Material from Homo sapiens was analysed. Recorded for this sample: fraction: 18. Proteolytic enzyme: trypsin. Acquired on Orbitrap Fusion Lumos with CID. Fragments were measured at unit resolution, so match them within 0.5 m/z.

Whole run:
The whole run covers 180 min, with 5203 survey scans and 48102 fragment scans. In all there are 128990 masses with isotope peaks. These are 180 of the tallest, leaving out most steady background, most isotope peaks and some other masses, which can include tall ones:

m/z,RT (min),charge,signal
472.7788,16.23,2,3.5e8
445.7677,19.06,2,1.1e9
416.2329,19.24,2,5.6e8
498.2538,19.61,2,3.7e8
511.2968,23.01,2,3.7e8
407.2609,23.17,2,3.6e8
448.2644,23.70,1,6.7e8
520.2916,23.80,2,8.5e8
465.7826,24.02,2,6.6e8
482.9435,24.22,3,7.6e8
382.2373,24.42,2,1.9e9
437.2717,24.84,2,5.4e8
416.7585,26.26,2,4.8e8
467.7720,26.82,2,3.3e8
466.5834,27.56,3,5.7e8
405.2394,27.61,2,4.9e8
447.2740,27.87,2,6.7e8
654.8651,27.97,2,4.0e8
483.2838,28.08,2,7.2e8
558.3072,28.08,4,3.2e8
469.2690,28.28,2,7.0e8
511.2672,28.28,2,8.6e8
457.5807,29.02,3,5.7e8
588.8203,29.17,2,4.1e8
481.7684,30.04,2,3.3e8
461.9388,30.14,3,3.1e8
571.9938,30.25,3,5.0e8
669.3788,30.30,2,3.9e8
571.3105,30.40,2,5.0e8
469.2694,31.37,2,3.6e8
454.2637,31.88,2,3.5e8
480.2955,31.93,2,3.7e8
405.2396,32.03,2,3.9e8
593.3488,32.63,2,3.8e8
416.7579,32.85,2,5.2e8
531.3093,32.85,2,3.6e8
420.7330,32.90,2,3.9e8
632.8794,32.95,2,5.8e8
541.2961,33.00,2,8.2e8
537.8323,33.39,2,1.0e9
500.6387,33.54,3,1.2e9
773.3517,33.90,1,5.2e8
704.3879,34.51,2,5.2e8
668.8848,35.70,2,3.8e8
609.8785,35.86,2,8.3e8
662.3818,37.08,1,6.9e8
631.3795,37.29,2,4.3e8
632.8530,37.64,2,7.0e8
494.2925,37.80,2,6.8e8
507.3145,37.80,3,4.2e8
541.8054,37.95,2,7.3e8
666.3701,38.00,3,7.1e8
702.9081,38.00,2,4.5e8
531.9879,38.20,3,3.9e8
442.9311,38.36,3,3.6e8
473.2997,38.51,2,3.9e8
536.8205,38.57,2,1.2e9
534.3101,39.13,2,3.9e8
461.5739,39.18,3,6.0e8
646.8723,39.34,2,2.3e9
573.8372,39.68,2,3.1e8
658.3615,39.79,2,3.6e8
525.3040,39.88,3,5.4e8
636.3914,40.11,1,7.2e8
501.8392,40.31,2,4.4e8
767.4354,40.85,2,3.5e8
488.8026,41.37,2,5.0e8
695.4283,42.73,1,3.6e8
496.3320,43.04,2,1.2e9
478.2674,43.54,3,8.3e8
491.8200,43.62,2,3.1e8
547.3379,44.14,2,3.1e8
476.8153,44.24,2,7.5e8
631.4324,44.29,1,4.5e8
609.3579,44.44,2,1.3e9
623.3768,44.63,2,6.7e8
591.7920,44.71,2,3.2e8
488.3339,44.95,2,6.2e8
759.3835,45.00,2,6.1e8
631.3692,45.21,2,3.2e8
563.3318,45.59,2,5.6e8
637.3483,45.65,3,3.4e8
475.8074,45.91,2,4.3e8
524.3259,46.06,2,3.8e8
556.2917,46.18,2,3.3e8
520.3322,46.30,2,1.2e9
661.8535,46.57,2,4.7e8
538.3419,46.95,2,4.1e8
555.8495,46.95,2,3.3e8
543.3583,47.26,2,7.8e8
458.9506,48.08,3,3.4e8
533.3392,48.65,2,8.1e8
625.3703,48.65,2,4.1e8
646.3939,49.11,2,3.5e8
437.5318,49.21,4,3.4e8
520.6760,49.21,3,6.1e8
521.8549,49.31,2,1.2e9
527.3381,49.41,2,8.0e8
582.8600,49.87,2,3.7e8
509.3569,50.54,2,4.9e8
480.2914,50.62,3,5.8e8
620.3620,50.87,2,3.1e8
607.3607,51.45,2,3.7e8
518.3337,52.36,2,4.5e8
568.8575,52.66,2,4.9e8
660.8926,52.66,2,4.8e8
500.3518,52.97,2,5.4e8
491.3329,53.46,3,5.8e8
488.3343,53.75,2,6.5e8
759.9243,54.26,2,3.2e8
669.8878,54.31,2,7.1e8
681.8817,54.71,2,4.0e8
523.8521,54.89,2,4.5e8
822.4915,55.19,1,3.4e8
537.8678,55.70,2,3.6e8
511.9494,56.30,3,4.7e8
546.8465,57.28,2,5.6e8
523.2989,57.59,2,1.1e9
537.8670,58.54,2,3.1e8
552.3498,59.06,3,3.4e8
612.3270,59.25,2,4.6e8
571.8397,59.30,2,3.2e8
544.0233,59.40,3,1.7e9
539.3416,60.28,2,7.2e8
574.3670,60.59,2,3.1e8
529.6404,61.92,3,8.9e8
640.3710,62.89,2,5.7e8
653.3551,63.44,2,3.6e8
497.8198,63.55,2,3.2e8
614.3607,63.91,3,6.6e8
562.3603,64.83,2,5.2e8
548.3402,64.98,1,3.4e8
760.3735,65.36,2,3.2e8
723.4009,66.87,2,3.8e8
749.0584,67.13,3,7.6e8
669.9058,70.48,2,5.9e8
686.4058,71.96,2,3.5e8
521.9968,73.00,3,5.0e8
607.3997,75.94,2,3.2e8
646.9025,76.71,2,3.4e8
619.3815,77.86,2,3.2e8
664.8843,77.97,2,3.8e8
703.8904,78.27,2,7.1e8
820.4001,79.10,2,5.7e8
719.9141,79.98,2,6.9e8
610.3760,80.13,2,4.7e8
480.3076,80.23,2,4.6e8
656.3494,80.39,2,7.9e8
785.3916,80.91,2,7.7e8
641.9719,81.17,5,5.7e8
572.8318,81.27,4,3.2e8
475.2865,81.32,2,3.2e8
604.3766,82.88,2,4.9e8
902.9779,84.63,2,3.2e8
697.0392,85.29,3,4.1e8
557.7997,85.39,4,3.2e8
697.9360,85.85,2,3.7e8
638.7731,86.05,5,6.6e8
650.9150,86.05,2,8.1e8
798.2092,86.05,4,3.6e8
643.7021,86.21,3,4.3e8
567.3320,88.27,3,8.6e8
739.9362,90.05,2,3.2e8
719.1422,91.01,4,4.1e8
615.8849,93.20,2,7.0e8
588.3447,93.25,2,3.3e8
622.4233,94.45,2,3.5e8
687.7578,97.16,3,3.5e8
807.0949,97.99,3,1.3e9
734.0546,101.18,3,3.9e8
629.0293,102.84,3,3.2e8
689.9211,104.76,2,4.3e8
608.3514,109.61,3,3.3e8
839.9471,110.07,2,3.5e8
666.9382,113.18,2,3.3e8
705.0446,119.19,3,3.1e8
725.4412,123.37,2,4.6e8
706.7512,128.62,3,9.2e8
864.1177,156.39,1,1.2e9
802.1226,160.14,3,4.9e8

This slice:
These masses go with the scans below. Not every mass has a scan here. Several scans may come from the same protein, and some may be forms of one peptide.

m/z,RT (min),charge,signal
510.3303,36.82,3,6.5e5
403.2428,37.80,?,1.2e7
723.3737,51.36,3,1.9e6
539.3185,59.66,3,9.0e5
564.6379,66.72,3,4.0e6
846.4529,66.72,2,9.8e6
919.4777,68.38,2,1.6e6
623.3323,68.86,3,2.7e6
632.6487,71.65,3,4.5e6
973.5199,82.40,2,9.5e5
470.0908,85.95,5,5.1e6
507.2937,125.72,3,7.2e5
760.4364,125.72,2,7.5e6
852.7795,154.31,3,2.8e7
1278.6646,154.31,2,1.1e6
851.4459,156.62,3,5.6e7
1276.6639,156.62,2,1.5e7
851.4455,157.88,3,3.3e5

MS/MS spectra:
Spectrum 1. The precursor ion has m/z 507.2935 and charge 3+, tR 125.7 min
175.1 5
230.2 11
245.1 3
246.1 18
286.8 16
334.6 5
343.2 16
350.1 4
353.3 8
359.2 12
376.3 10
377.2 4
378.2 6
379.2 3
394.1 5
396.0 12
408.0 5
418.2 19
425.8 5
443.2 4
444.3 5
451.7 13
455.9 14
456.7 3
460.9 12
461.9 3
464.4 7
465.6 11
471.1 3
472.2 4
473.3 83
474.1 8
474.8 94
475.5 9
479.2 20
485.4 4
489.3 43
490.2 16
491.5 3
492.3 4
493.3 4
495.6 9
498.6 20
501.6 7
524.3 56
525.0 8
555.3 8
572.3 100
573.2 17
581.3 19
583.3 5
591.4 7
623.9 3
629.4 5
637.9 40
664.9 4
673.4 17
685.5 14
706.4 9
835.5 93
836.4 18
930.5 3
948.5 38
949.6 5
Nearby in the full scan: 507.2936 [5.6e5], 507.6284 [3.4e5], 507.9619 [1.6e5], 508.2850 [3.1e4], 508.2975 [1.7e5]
Peptide candidates:
  (tmt)-ITFDEIVNIAR (very high)
Peak assignments: 175.1: y1, 246.1: y2, 286.8: y5(2+), 343.2: b1 or y6(2+), 359.2: y3, 418.2: b5(2+), 444.3: b2, 465.6: y8(2+) or b6-H2O(2+), 473.3: y4, 474.1: y4 13C, 474.8: b6(2+), 524.3: b7(2+), 555.3: y5-NH3, 572.3: y5, 573.2: y5 13C, 581.3: b8(2+), 591.4: b3, 637.9: b9(2+), 673.4: b10(2+), 685.5: y6, 706.4: b4, 835.5: b5, 836.4: b5 13C, 930.5: b6-H2O, 948.5: b6, 949.6: b6 13C

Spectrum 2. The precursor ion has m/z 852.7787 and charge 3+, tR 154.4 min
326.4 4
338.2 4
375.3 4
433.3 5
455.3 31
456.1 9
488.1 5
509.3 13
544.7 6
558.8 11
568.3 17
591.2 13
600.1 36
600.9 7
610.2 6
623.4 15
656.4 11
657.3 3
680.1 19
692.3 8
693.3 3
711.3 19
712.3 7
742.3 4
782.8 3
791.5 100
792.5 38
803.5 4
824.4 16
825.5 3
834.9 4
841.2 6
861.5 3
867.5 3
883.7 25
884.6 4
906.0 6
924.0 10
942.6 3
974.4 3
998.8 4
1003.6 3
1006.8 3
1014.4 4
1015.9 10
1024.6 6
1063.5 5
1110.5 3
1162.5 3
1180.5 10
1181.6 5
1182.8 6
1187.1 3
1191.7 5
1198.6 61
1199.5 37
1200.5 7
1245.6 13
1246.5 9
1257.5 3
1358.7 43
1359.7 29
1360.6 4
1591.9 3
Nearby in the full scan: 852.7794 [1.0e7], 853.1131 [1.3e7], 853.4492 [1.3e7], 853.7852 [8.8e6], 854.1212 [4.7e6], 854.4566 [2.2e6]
Peptide candidates:
  (tmt)-SEFVVPDLELPSW(kyn)LTTGNYR (high)
Peak assignments: 338.2: y2, 509.3: y4, 558.8: b8(2+), 591.2: y10-NH3(2+) or y10-H2O(2+), 600.1: y10(2+), 610.2: y5, 623.4: b9(2+), 656.4: y11(2+), 680.1: b10(2+), 692.3: b4, 711.3: y6, 712.3: y6 13C, 791.5: b5, 792.5: b5 13C, 824.4: y7, 825.5: y7 13C, 834.9: y14(2+), 883.7: y15(2+), 1003.6: b7, 1014.4: y8, 1015.9: b16-H2O(2+) or b16-NH3(2+), 1024.6: b16(2+), 1180.5: y10-H2O, 1181.6: y10-H2O 13C, 1182.8: b19-H2O(2+), 1191.7: b19(2+), 1198.6: y10, 1199.5: y10 13C, 1245.6: b9, 1246.5: b9 13C, 1358.7: b10, 1359.7: b10 13C

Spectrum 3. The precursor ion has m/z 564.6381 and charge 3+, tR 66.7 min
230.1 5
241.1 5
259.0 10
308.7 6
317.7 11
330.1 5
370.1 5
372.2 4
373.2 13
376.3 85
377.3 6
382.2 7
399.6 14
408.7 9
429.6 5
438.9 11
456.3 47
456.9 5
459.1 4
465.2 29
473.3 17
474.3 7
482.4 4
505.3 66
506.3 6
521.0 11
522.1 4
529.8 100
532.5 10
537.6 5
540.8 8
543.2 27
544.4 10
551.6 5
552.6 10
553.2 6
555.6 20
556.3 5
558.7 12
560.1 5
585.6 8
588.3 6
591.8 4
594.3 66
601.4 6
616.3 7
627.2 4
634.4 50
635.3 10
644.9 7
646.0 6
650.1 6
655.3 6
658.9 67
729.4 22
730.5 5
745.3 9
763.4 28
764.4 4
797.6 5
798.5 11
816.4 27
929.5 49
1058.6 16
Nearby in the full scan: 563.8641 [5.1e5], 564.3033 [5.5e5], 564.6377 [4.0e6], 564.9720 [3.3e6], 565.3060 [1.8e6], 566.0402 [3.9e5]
Peptide candidates:
  (tmt)-QANWSLEEEK(tmt) (very high)
Peak assignments: 317.7: y3(2+), 376.3: y1, 377.3: y1 13C, 408.7: b5(2+), 438.9: y5(2+), 456.3: b6-H2O(2+), 465.2: b6(2+), 473.3: y6-H2O(2+), 482.4: y6(2+), 505.3: y2, 506.3: y2 13C, 521.0: b7-H2O(2+), 529.8: b7(2+), 543.2: b3, 544.4: b3 13C, 558.7: prec-H2O(3+), 594.3: b8(2+), 616.3: y3-H2O, 634.4: y3, 635.3: y3 13C, 658.9: b9(2+), 729.4: b4, 730.5: b4 13C, 745.3: y4-H2O, 763.4: y4, 764.4: y4 13C, 798.5: b5-H2O, 816.4: b5, 929.5: b6, 1058.6: b7

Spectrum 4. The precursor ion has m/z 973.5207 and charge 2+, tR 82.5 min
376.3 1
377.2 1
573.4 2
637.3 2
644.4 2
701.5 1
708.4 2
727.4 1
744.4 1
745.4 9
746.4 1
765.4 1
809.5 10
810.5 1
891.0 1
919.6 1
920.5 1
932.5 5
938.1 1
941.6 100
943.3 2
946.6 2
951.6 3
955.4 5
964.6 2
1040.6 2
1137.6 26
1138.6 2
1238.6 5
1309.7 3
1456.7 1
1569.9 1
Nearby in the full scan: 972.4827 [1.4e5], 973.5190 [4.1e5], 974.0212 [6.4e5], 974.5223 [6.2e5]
Peptide candidates:
  (tmt)-M(ox)LFATPPSSTYEK(tmt) (very high)
Peak assignments: 376.3: y1, 637.3: b3, 708.4: b4, 809.5: b5, 810.5: b5 13C, 964.6: prec-H2O(2+), 1137.6: y8, 1138.6: y8 13C, 1238.6: y9, 1309.7: y10

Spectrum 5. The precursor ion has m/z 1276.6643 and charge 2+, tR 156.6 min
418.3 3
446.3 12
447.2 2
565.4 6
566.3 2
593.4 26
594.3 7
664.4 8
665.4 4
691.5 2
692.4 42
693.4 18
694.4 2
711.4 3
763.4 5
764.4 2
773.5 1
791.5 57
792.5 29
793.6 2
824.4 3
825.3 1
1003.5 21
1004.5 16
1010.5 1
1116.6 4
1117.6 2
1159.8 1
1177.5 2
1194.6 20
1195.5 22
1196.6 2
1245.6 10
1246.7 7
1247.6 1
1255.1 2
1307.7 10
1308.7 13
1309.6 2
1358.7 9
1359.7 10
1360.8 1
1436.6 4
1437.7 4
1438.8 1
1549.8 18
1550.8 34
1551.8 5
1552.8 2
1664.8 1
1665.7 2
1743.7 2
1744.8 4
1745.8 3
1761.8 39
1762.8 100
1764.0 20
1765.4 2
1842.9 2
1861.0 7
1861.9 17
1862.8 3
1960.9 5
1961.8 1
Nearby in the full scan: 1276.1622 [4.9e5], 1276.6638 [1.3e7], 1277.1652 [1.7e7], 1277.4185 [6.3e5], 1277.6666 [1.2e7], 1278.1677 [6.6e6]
Against scan 2, the neutral mass is about 4.00 Da lighter. Recurring here: scan 2's b4, b5, b7, b9, b10, y6 and y7. Shifted by that mass: scan 2's y8 to 1010.5, y10 to 1194.6.
Peptide candidates:
  (tmt)-SEFVVPDLELPSWLTTGNYR (very high)
Peak assignments: 418.3: a2, 446.3: b2, 447.2: b2 13C, 565.4: a3, 593.4: b3, 594.3: b3 13C, 664.4: a4, 692.4: b4, 711.4: y6, 763.4: a5, 773.5: b5-H2O, 791.5: b5, 792.5: b5 13C, 824.4: y7, 825.3: y7 13C, 1003.5: b7, 1004.5: b7 13C, 1010.5: y8, 1116.6: b8, 1117.6: b8 13C, 1194.6: y10, 1245.6: b9, 1246.7: b9 13C, 1307.7: y11, 1358.7: b10, 1436.6: y12, 1437.7: b11-H2O, 1438.8: b11-H2O 13C, 1549.8: y13, 1744.8: y15-NH3, 1745.8: y15-NH3 13C, 1761.8: y15, 1842.9: y16-H2O, 1861.0: y16

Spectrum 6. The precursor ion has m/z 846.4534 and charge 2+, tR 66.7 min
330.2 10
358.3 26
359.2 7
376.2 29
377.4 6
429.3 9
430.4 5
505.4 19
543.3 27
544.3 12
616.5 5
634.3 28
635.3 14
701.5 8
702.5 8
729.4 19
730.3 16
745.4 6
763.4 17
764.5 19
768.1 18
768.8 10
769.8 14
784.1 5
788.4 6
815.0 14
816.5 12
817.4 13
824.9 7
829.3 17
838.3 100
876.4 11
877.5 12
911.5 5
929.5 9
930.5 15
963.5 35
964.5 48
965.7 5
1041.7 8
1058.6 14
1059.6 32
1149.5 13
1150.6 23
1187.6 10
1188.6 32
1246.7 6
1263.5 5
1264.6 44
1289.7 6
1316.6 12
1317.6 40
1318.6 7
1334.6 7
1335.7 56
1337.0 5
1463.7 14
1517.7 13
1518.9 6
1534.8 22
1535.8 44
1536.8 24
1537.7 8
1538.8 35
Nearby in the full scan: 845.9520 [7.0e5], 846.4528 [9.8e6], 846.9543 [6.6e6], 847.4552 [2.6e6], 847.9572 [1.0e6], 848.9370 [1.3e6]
The same neutral mass as scan 3, at another charge and at about the same time. Shared peaks include that scan's b4, b5, b6, b7, y1, y2, y3 and y4.
Peptide candidates:
  (tmt)-QANWSLEEEK(tmt) (very high)
Peak assignments: 330.2: a1, 358.3: b1, 376.2: y1, 377.4: y1 13C, 429.3: b2, 505.4: y2, 543.3: b3, 544.3: b3 13C, 616.5: y3-H2O, 634.3: y3, 635.3: y3 13C, 701.5: a4, 729.4: b4, 745.4: y4-H2O, 763.4: y4, 788.4: a5, 816.5: b5, 838.3: prec-NH3(2+), 876.4: y5, 911.5: b6-H2O, 929.5: b6, 963.5: y6, 1058.6: b7, 1149.5: y7, 1187.6: b8, 1246.7: y8-NH3, 1263.5: y8, 1316.6: b9, 1317.6: y9-NH3, 1318.6: y9-NH3 13C, 1334.6: y9

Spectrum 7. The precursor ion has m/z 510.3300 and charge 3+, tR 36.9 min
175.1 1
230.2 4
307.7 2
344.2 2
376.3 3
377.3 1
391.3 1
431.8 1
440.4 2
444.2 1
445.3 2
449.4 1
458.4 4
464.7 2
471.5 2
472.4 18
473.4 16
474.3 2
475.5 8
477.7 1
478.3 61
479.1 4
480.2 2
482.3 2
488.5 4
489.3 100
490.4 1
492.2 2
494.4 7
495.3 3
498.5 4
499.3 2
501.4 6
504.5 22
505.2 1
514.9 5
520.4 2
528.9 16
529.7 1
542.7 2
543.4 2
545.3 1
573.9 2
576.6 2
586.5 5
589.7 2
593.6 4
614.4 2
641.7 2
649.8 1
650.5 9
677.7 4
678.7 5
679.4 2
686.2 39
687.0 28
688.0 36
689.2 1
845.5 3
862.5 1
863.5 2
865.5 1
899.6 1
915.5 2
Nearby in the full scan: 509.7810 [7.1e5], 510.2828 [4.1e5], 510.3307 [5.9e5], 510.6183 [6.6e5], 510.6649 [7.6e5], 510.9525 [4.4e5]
Peptide candidates:
  (tmt)-NQNK(tmt)LPK(tmt) (high)
Peak assignments: 376.3: y1, 504.5: prec-H2O(3+), 528.9: b5(2+), 593.6: y6(2+)

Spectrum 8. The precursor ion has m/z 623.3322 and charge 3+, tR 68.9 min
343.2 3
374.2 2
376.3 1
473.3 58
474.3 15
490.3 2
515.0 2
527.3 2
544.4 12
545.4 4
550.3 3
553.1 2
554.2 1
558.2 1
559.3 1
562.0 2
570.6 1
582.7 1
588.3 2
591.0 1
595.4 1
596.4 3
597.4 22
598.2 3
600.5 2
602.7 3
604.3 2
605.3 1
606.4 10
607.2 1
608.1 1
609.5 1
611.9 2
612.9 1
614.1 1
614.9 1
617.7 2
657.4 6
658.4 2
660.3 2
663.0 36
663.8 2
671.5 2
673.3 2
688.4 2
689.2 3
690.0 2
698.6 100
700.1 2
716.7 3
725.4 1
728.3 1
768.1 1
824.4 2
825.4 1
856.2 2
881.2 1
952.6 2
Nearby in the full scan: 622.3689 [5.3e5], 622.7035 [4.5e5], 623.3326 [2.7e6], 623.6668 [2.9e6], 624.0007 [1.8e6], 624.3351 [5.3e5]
Peptide candidates: not identified

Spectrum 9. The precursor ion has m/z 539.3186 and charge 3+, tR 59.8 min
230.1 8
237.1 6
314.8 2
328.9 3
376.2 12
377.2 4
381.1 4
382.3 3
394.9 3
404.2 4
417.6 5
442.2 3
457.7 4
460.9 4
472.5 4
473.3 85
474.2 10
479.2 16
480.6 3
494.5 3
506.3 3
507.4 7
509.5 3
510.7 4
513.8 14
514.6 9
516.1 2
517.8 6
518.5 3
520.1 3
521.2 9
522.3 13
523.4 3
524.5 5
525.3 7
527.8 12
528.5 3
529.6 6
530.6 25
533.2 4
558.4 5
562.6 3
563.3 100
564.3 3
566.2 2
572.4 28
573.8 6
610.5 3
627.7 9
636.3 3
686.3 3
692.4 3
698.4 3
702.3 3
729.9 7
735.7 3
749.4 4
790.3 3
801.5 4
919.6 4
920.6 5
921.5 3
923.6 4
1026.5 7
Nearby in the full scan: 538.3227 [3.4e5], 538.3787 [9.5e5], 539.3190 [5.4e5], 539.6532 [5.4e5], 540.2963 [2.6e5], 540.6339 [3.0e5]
Peptide candidates:
  (tmt)-GGEVGATSALAPK(tmt) (high)
Peak assignments: 376.2: y1, 377.2: y1 13C, 473.3: y2 or b3, 513.8: y9-H2O(2+), 527.8: b10-H2O(2+), 563.3: b11-H2O(2+) or y10-H2O(2+), 801.5: b7

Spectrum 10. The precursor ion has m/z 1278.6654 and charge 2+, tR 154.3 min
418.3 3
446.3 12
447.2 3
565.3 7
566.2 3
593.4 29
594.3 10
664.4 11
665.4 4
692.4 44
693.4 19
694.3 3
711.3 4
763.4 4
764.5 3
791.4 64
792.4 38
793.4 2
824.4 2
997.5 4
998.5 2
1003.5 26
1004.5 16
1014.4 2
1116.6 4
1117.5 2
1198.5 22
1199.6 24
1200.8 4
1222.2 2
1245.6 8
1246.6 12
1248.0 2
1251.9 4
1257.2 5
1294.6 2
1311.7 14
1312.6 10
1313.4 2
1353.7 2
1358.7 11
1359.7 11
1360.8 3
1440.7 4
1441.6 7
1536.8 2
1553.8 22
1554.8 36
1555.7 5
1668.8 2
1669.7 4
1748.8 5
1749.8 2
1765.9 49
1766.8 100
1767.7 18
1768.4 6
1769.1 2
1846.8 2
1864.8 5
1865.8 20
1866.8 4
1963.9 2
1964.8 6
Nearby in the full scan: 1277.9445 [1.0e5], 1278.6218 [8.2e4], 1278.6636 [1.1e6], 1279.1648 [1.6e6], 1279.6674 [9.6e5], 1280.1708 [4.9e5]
Same neutral mass as scan 2, in a different charge state and at about the same time. Recurring here: scan 2's b5, b7, b9, b10, y6, y7, y8 and y10.
Peptide candidates:
  (tmt)-SEFVVPDLELPSW(kyn)LTTGNYR (high)
Peak assignments: 418.3: a2, 446.3: b2, 447.2: b2 13C, 565.3: a3, 593.4: b3, 594.3: b3 13C, 664.4: a4, 692.4: b4, 711.3: y6, 763.4: a5, 791.4: b5, 792.4: b5 13C, 824.4: y7, 997.5: y8-NH3, 998.5: y8-NH3 13C, 1003.5: b7, 1004.5: b7 13C, 1014.4: y8, 1116.6: b8, 1117.5: b8 13C, 1198.5: y10, 1245.6: b9, 1294.6: y11-NH3, 1311.7: y11, 1312.6: y11 13C, 1358.7: b10, 1359.7: b10 13C, 1440.7: y12, 1536.8: y13-NH3, 1553.8: y13, 1668.8: y14, 1748.8: y15-NH3, 1749.8: y15-NH3 13C, 1765.9: y15, 1846.8: y16-H2O, 1963.9: y17

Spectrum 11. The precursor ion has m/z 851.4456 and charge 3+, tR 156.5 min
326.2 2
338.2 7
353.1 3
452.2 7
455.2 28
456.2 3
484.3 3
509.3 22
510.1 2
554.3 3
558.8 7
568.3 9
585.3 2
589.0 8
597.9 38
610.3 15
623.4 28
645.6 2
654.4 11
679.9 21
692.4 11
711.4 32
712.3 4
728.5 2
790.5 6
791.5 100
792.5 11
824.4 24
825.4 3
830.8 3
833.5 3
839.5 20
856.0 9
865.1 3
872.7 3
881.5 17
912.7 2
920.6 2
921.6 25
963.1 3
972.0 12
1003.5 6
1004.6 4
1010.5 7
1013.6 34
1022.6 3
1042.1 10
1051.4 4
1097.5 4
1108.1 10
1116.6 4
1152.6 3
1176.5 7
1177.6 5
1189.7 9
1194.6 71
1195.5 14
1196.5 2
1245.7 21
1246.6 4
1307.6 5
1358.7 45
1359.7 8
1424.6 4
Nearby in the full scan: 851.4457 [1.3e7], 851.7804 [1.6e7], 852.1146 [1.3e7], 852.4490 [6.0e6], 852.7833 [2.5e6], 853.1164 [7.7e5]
Same neutral mass as scan 5, at another charge and at about the same time. Recurring here: that scan's b8, b9, b10, y6, y7, y8, y10 and y11.
Peptide candidates:
  (tmt)-SEFVVPDLELPSWLTTGNYR (very high)
Peak assignments: 338.2: y2, 452.2: y3, 509.3: y4, 589.0: y10-H2O(2+), 597.9: y10(2+), 610.3: y5, 623.4: b9(2+), 654.4: y11(2+), 679.9: b10(2+), 692.4: b4, 711.4: y6, 712.3: y6 13C, 728.5: b11(2+), 791.5: b5, 792.5: b5 13C, 824.4: y7, 825.4: y7 13C, 856.0: b13-H2O(2+), 865.1: b13(2+), 881.5: y15(2+), 912.7: b14-H2O(2+), 921.6: b14(2+), 963.1: b15-H2O(2+), 1003.5: b7, 1004.6: b7 13C, 1010.5: y8, 1013.6: b16-H2O(2+), 1022.6: b16(2+), 1042.1: b17-H2O(2+), 1097.5: y9, 1108.1: b18(2+), 1116.6: b8, 1176.5: y10-H2O, 1189.7: b19(2+), 1194.6: y10, 1195.5: y10 13C, 1245.7: b9, 1246.6: b9 13C, 1307.6: y11, 1358.7: b10, 1359.7: b10 13C

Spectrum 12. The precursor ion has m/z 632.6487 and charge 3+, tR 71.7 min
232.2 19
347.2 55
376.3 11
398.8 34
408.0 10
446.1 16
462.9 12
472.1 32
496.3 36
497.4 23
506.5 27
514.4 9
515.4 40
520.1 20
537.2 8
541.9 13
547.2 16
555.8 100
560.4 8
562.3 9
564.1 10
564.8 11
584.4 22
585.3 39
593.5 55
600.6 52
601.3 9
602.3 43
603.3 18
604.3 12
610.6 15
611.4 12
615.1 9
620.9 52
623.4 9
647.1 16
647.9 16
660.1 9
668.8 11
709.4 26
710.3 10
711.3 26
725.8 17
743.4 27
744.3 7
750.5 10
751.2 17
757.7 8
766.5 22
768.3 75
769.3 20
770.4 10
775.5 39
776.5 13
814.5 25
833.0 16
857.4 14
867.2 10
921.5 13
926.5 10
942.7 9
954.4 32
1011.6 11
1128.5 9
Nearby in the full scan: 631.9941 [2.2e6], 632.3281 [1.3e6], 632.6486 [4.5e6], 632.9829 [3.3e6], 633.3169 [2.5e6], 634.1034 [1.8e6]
Peptide candidates:
  (tmt)-EILGTAQSVGC(triox)NVDGR (high)
Peak assignments: 232.2: y2, 347.2: y3, 506.5: b8-H2O(2+), 515.4: b8(2+), 541.9: y10(2+), 555.8: b9-H2O(2+), 560.4: y5, 564.8: b9(2+), 584.4: b10-H2O(2+), 585.3: b3, 593.5: b10(2+), 660.1: b11-H2O(2+), 668.8: b11(2+), 711.3: y6, 725.8: b12(2+), 743.4: b5, 744.3: b5 13C, 751.2: y7-NH3, 766.5: b13-H2O(2+), 768.3: y7, 769.3: y7 13C, 775.5: b13(2+), 814.5: b6, 833.0: b14(2+), 867.2: y8, 942.7: b7, 954.4: y9, 1011.6: b8-H2O

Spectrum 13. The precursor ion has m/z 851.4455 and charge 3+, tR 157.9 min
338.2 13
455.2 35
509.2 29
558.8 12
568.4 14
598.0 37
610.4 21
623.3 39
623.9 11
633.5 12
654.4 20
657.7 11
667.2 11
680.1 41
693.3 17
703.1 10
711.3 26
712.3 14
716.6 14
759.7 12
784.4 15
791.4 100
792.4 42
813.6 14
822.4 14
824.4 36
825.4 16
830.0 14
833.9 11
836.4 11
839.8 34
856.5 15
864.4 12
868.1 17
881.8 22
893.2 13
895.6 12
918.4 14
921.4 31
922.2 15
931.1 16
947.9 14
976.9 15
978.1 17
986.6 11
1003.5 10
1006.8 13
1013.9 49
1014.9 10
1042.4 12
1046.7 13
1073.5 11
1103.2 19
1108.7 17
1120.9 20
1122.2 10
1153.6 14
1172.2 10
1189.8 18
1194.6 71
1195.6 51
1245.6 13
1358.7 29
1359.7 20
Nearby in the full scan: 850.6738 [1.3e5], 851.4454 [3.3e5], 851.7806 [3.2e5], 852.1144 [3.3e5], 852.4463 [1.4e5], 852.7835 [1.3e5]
Same precursor as scan 11. The peaks in common include that scan's y2, y4, y5, y6, y7, y10, y10(2+) and y11(2+).
Peptide candidates:
  (tmt)-SEFVVPDLELPSWLTTGNYR (very high)
Peak assignments: 338.2: y2, 509.2: y4, 598.0: y10(2+), 610.4: y5, 623.3: b9(2+), 654.4: y11(2+), 680.1: b10(2+), 693.3: y6-H2O, 711.3: y6, 712.3: y6 13C, 791.4: b5, 792.4: b5 13C, 824.4: y7, 825.4: y7 13C, 921.4: b14(2+), 931.1: y16(2+), 1003.5: b7, 1189.8: b19(2+), 1194.6: y10, 1195.6: y10 13C, 1245.6: b9, 1358.7: b10, 1359.7: b10 13C

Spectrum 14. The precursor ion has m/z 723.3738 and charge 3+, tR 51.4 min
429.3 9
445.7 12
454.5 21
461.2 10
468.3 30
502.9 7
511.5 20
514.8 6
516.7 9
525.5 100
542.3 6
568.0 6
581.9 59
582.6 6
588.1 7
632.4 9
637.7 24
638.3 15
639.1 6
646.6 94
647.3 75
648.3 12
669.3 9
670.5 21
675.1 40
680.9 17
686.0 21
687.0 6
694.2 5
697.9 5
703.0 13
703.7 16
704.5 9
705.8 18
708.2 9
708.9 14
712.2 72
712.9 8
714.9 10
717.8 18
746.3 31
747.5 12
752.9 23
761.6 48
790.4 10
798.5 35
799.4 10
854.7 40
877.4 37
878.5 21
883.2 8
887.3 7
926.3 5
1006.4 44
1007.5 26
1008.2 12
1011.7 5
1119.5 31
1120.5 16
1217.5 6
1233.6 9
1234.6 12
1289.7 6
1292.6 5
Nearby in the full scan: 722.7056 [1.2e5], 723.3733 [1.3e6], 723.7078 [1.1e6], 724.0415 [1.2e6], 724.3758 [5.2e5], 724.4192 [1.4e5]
Peptide candidates:
  (tmt)-AQLQQHNLEMVGEGTRQ (very high)
Peak assignments: 429.3: b2, 461.2: y4, 468.3: b6(2+), 525.5: b7(2+), 542.3: b3, 581.9: b8(2+), 646.6: b9(2+), 647.3: y6, 648.3: y6 13C, 670.5: b4, 686.0: y12(2+), 703.0: b10-H2O(2+), 712.2: b10(2+), 746.3: y7, 747.5: y7 13C, 761.6: b11(2+), 798.5: b5, 799.4: b5 13C, 854.7: b13(2+), 877.4: y8, 878.5: y8 13C, 883.2: b14(2+), 1006.4: y9, 1007.5: y9 13C, 1011.7: b16(2+), 1119.5: y10, 1120.5: y10 13C, 1233.6: y11

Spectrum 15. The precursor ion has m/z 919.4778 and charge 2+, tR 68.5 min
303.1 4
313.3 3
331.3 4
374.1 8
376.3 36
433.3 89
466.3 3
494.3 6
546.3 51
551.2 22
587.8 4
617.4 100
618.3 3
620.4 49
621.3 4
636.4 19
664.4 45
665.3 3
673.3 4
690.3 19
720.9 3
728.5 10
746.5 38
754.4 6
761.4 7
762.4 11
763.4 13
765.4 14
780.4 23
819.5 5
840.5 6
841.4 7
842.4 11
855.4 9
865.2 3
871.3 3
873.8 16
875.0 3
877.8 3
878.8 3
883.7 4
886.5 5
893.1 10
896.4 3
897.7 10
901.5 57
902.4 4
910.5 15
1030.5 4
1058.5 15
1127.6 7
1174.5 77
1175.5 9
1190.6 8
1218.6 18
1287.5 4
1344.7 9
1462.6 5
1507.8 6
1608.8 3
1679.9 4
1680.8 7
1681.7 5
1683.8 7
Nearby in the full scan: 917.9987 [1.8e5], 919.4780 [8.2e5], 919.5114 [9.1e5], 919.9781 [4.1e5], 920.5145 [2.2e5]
Peptide candidates:
  (tmt)-TYGLPC(cam)HC(cam)PFK(tmt) (very high)
Peak assignments: 303.1: a1, 331.3: b1, 376.3: y1, 466.3: a2, 494.3: b2, 551.2: b3, 587.8: y7(2+), 620.4: y3, 621.3: y3 13C, 636.4: a4, 664.4: b4, 665.3: b4 13C, 754.4: y10(2+), 761.4: b5, 762.4: y4-H2O, 763.4: y4-NH3, 780.4: y4, 910.5: prec-H2O(2+), 1030.5: a7, 1058.5: b7, 1174.5: y7, 1175.5: y7 13C, 1190.6: a8, 1218.6: b8, 1344.7: y9, 1462.6: b10, 1507.8: y10

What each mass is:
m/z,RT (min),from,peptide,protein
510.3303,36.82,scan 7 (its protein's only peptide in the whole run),(tmt)-NQNK(tmt)LPK(tmt),TNFAIP3 (rests on one peptide)
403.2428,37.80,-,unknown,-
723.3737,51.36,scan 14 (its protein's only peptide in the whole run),(tmt)-AQLQQHNLEMVGEGTRQ,USF2 (rests on one peptide)
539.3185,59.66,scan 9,(tmt)-GGEVGATSALAPK(tmt),RPL12
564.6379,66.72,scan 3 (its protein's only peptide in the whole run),(tmt)-QANWSLEEEK(tmt),ZFYVE19 (rests on one peptide)
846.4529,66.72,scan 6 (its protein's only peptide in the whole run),(tmt)-QANWSLEEEK(tmt),ZFYVE19 (rests on one peptide)
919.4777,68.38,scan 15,(tmt)-TYGLPC(cam)HC(cam)PFK(tmt),GM2A
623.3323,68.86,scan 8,unknown,-
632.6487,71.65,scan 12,(tmt)-EILGTAQSVGC(triox)NVDGR,RPL12
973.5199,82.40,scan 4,(tmt)-M(ox)LFATPPSSTYEK(tmt),RMDN1
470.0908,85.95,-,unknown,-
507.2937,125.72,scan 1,(tmt)-ITFDEIVNIAR,RPL12
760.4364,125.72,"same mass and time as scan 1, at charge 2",(tmt)-ITFDEIVNIAR,RPL12
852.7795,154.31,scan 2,(tmt)-SEFVVPDLELPSW(kyn)LTTGNYR,GM2A
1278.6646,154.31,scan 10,(tmt)-SEFVVPDLELPSW(kyn)LTTGNYR,GM2A
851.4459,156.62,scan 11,(tmt)-SEFVVPDLELPSWLTTGNYR,GM2A
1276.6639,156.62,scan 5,(tmt)-SEFVVPDLELPSWLTTGNYR,GM2A
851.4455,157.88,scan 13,(tmt)-SEFVVPDLELPSWLTTGNYR,GM2A

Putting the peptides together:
- Scans 1, 9 and 12: 3 peptides of Large ribosomal subunit protein uL11 (RPL12, P30050). These scans cover residues 19-31, 104-114 and 131-146 of its 165 residues.
- Scans 2, 5, 10, 11, 13 and 15: 2 peptides of Ganglioside GM2 activator (GM2A, P17900). These scans cover residues 131-141 and 150-169 of its 193 residues.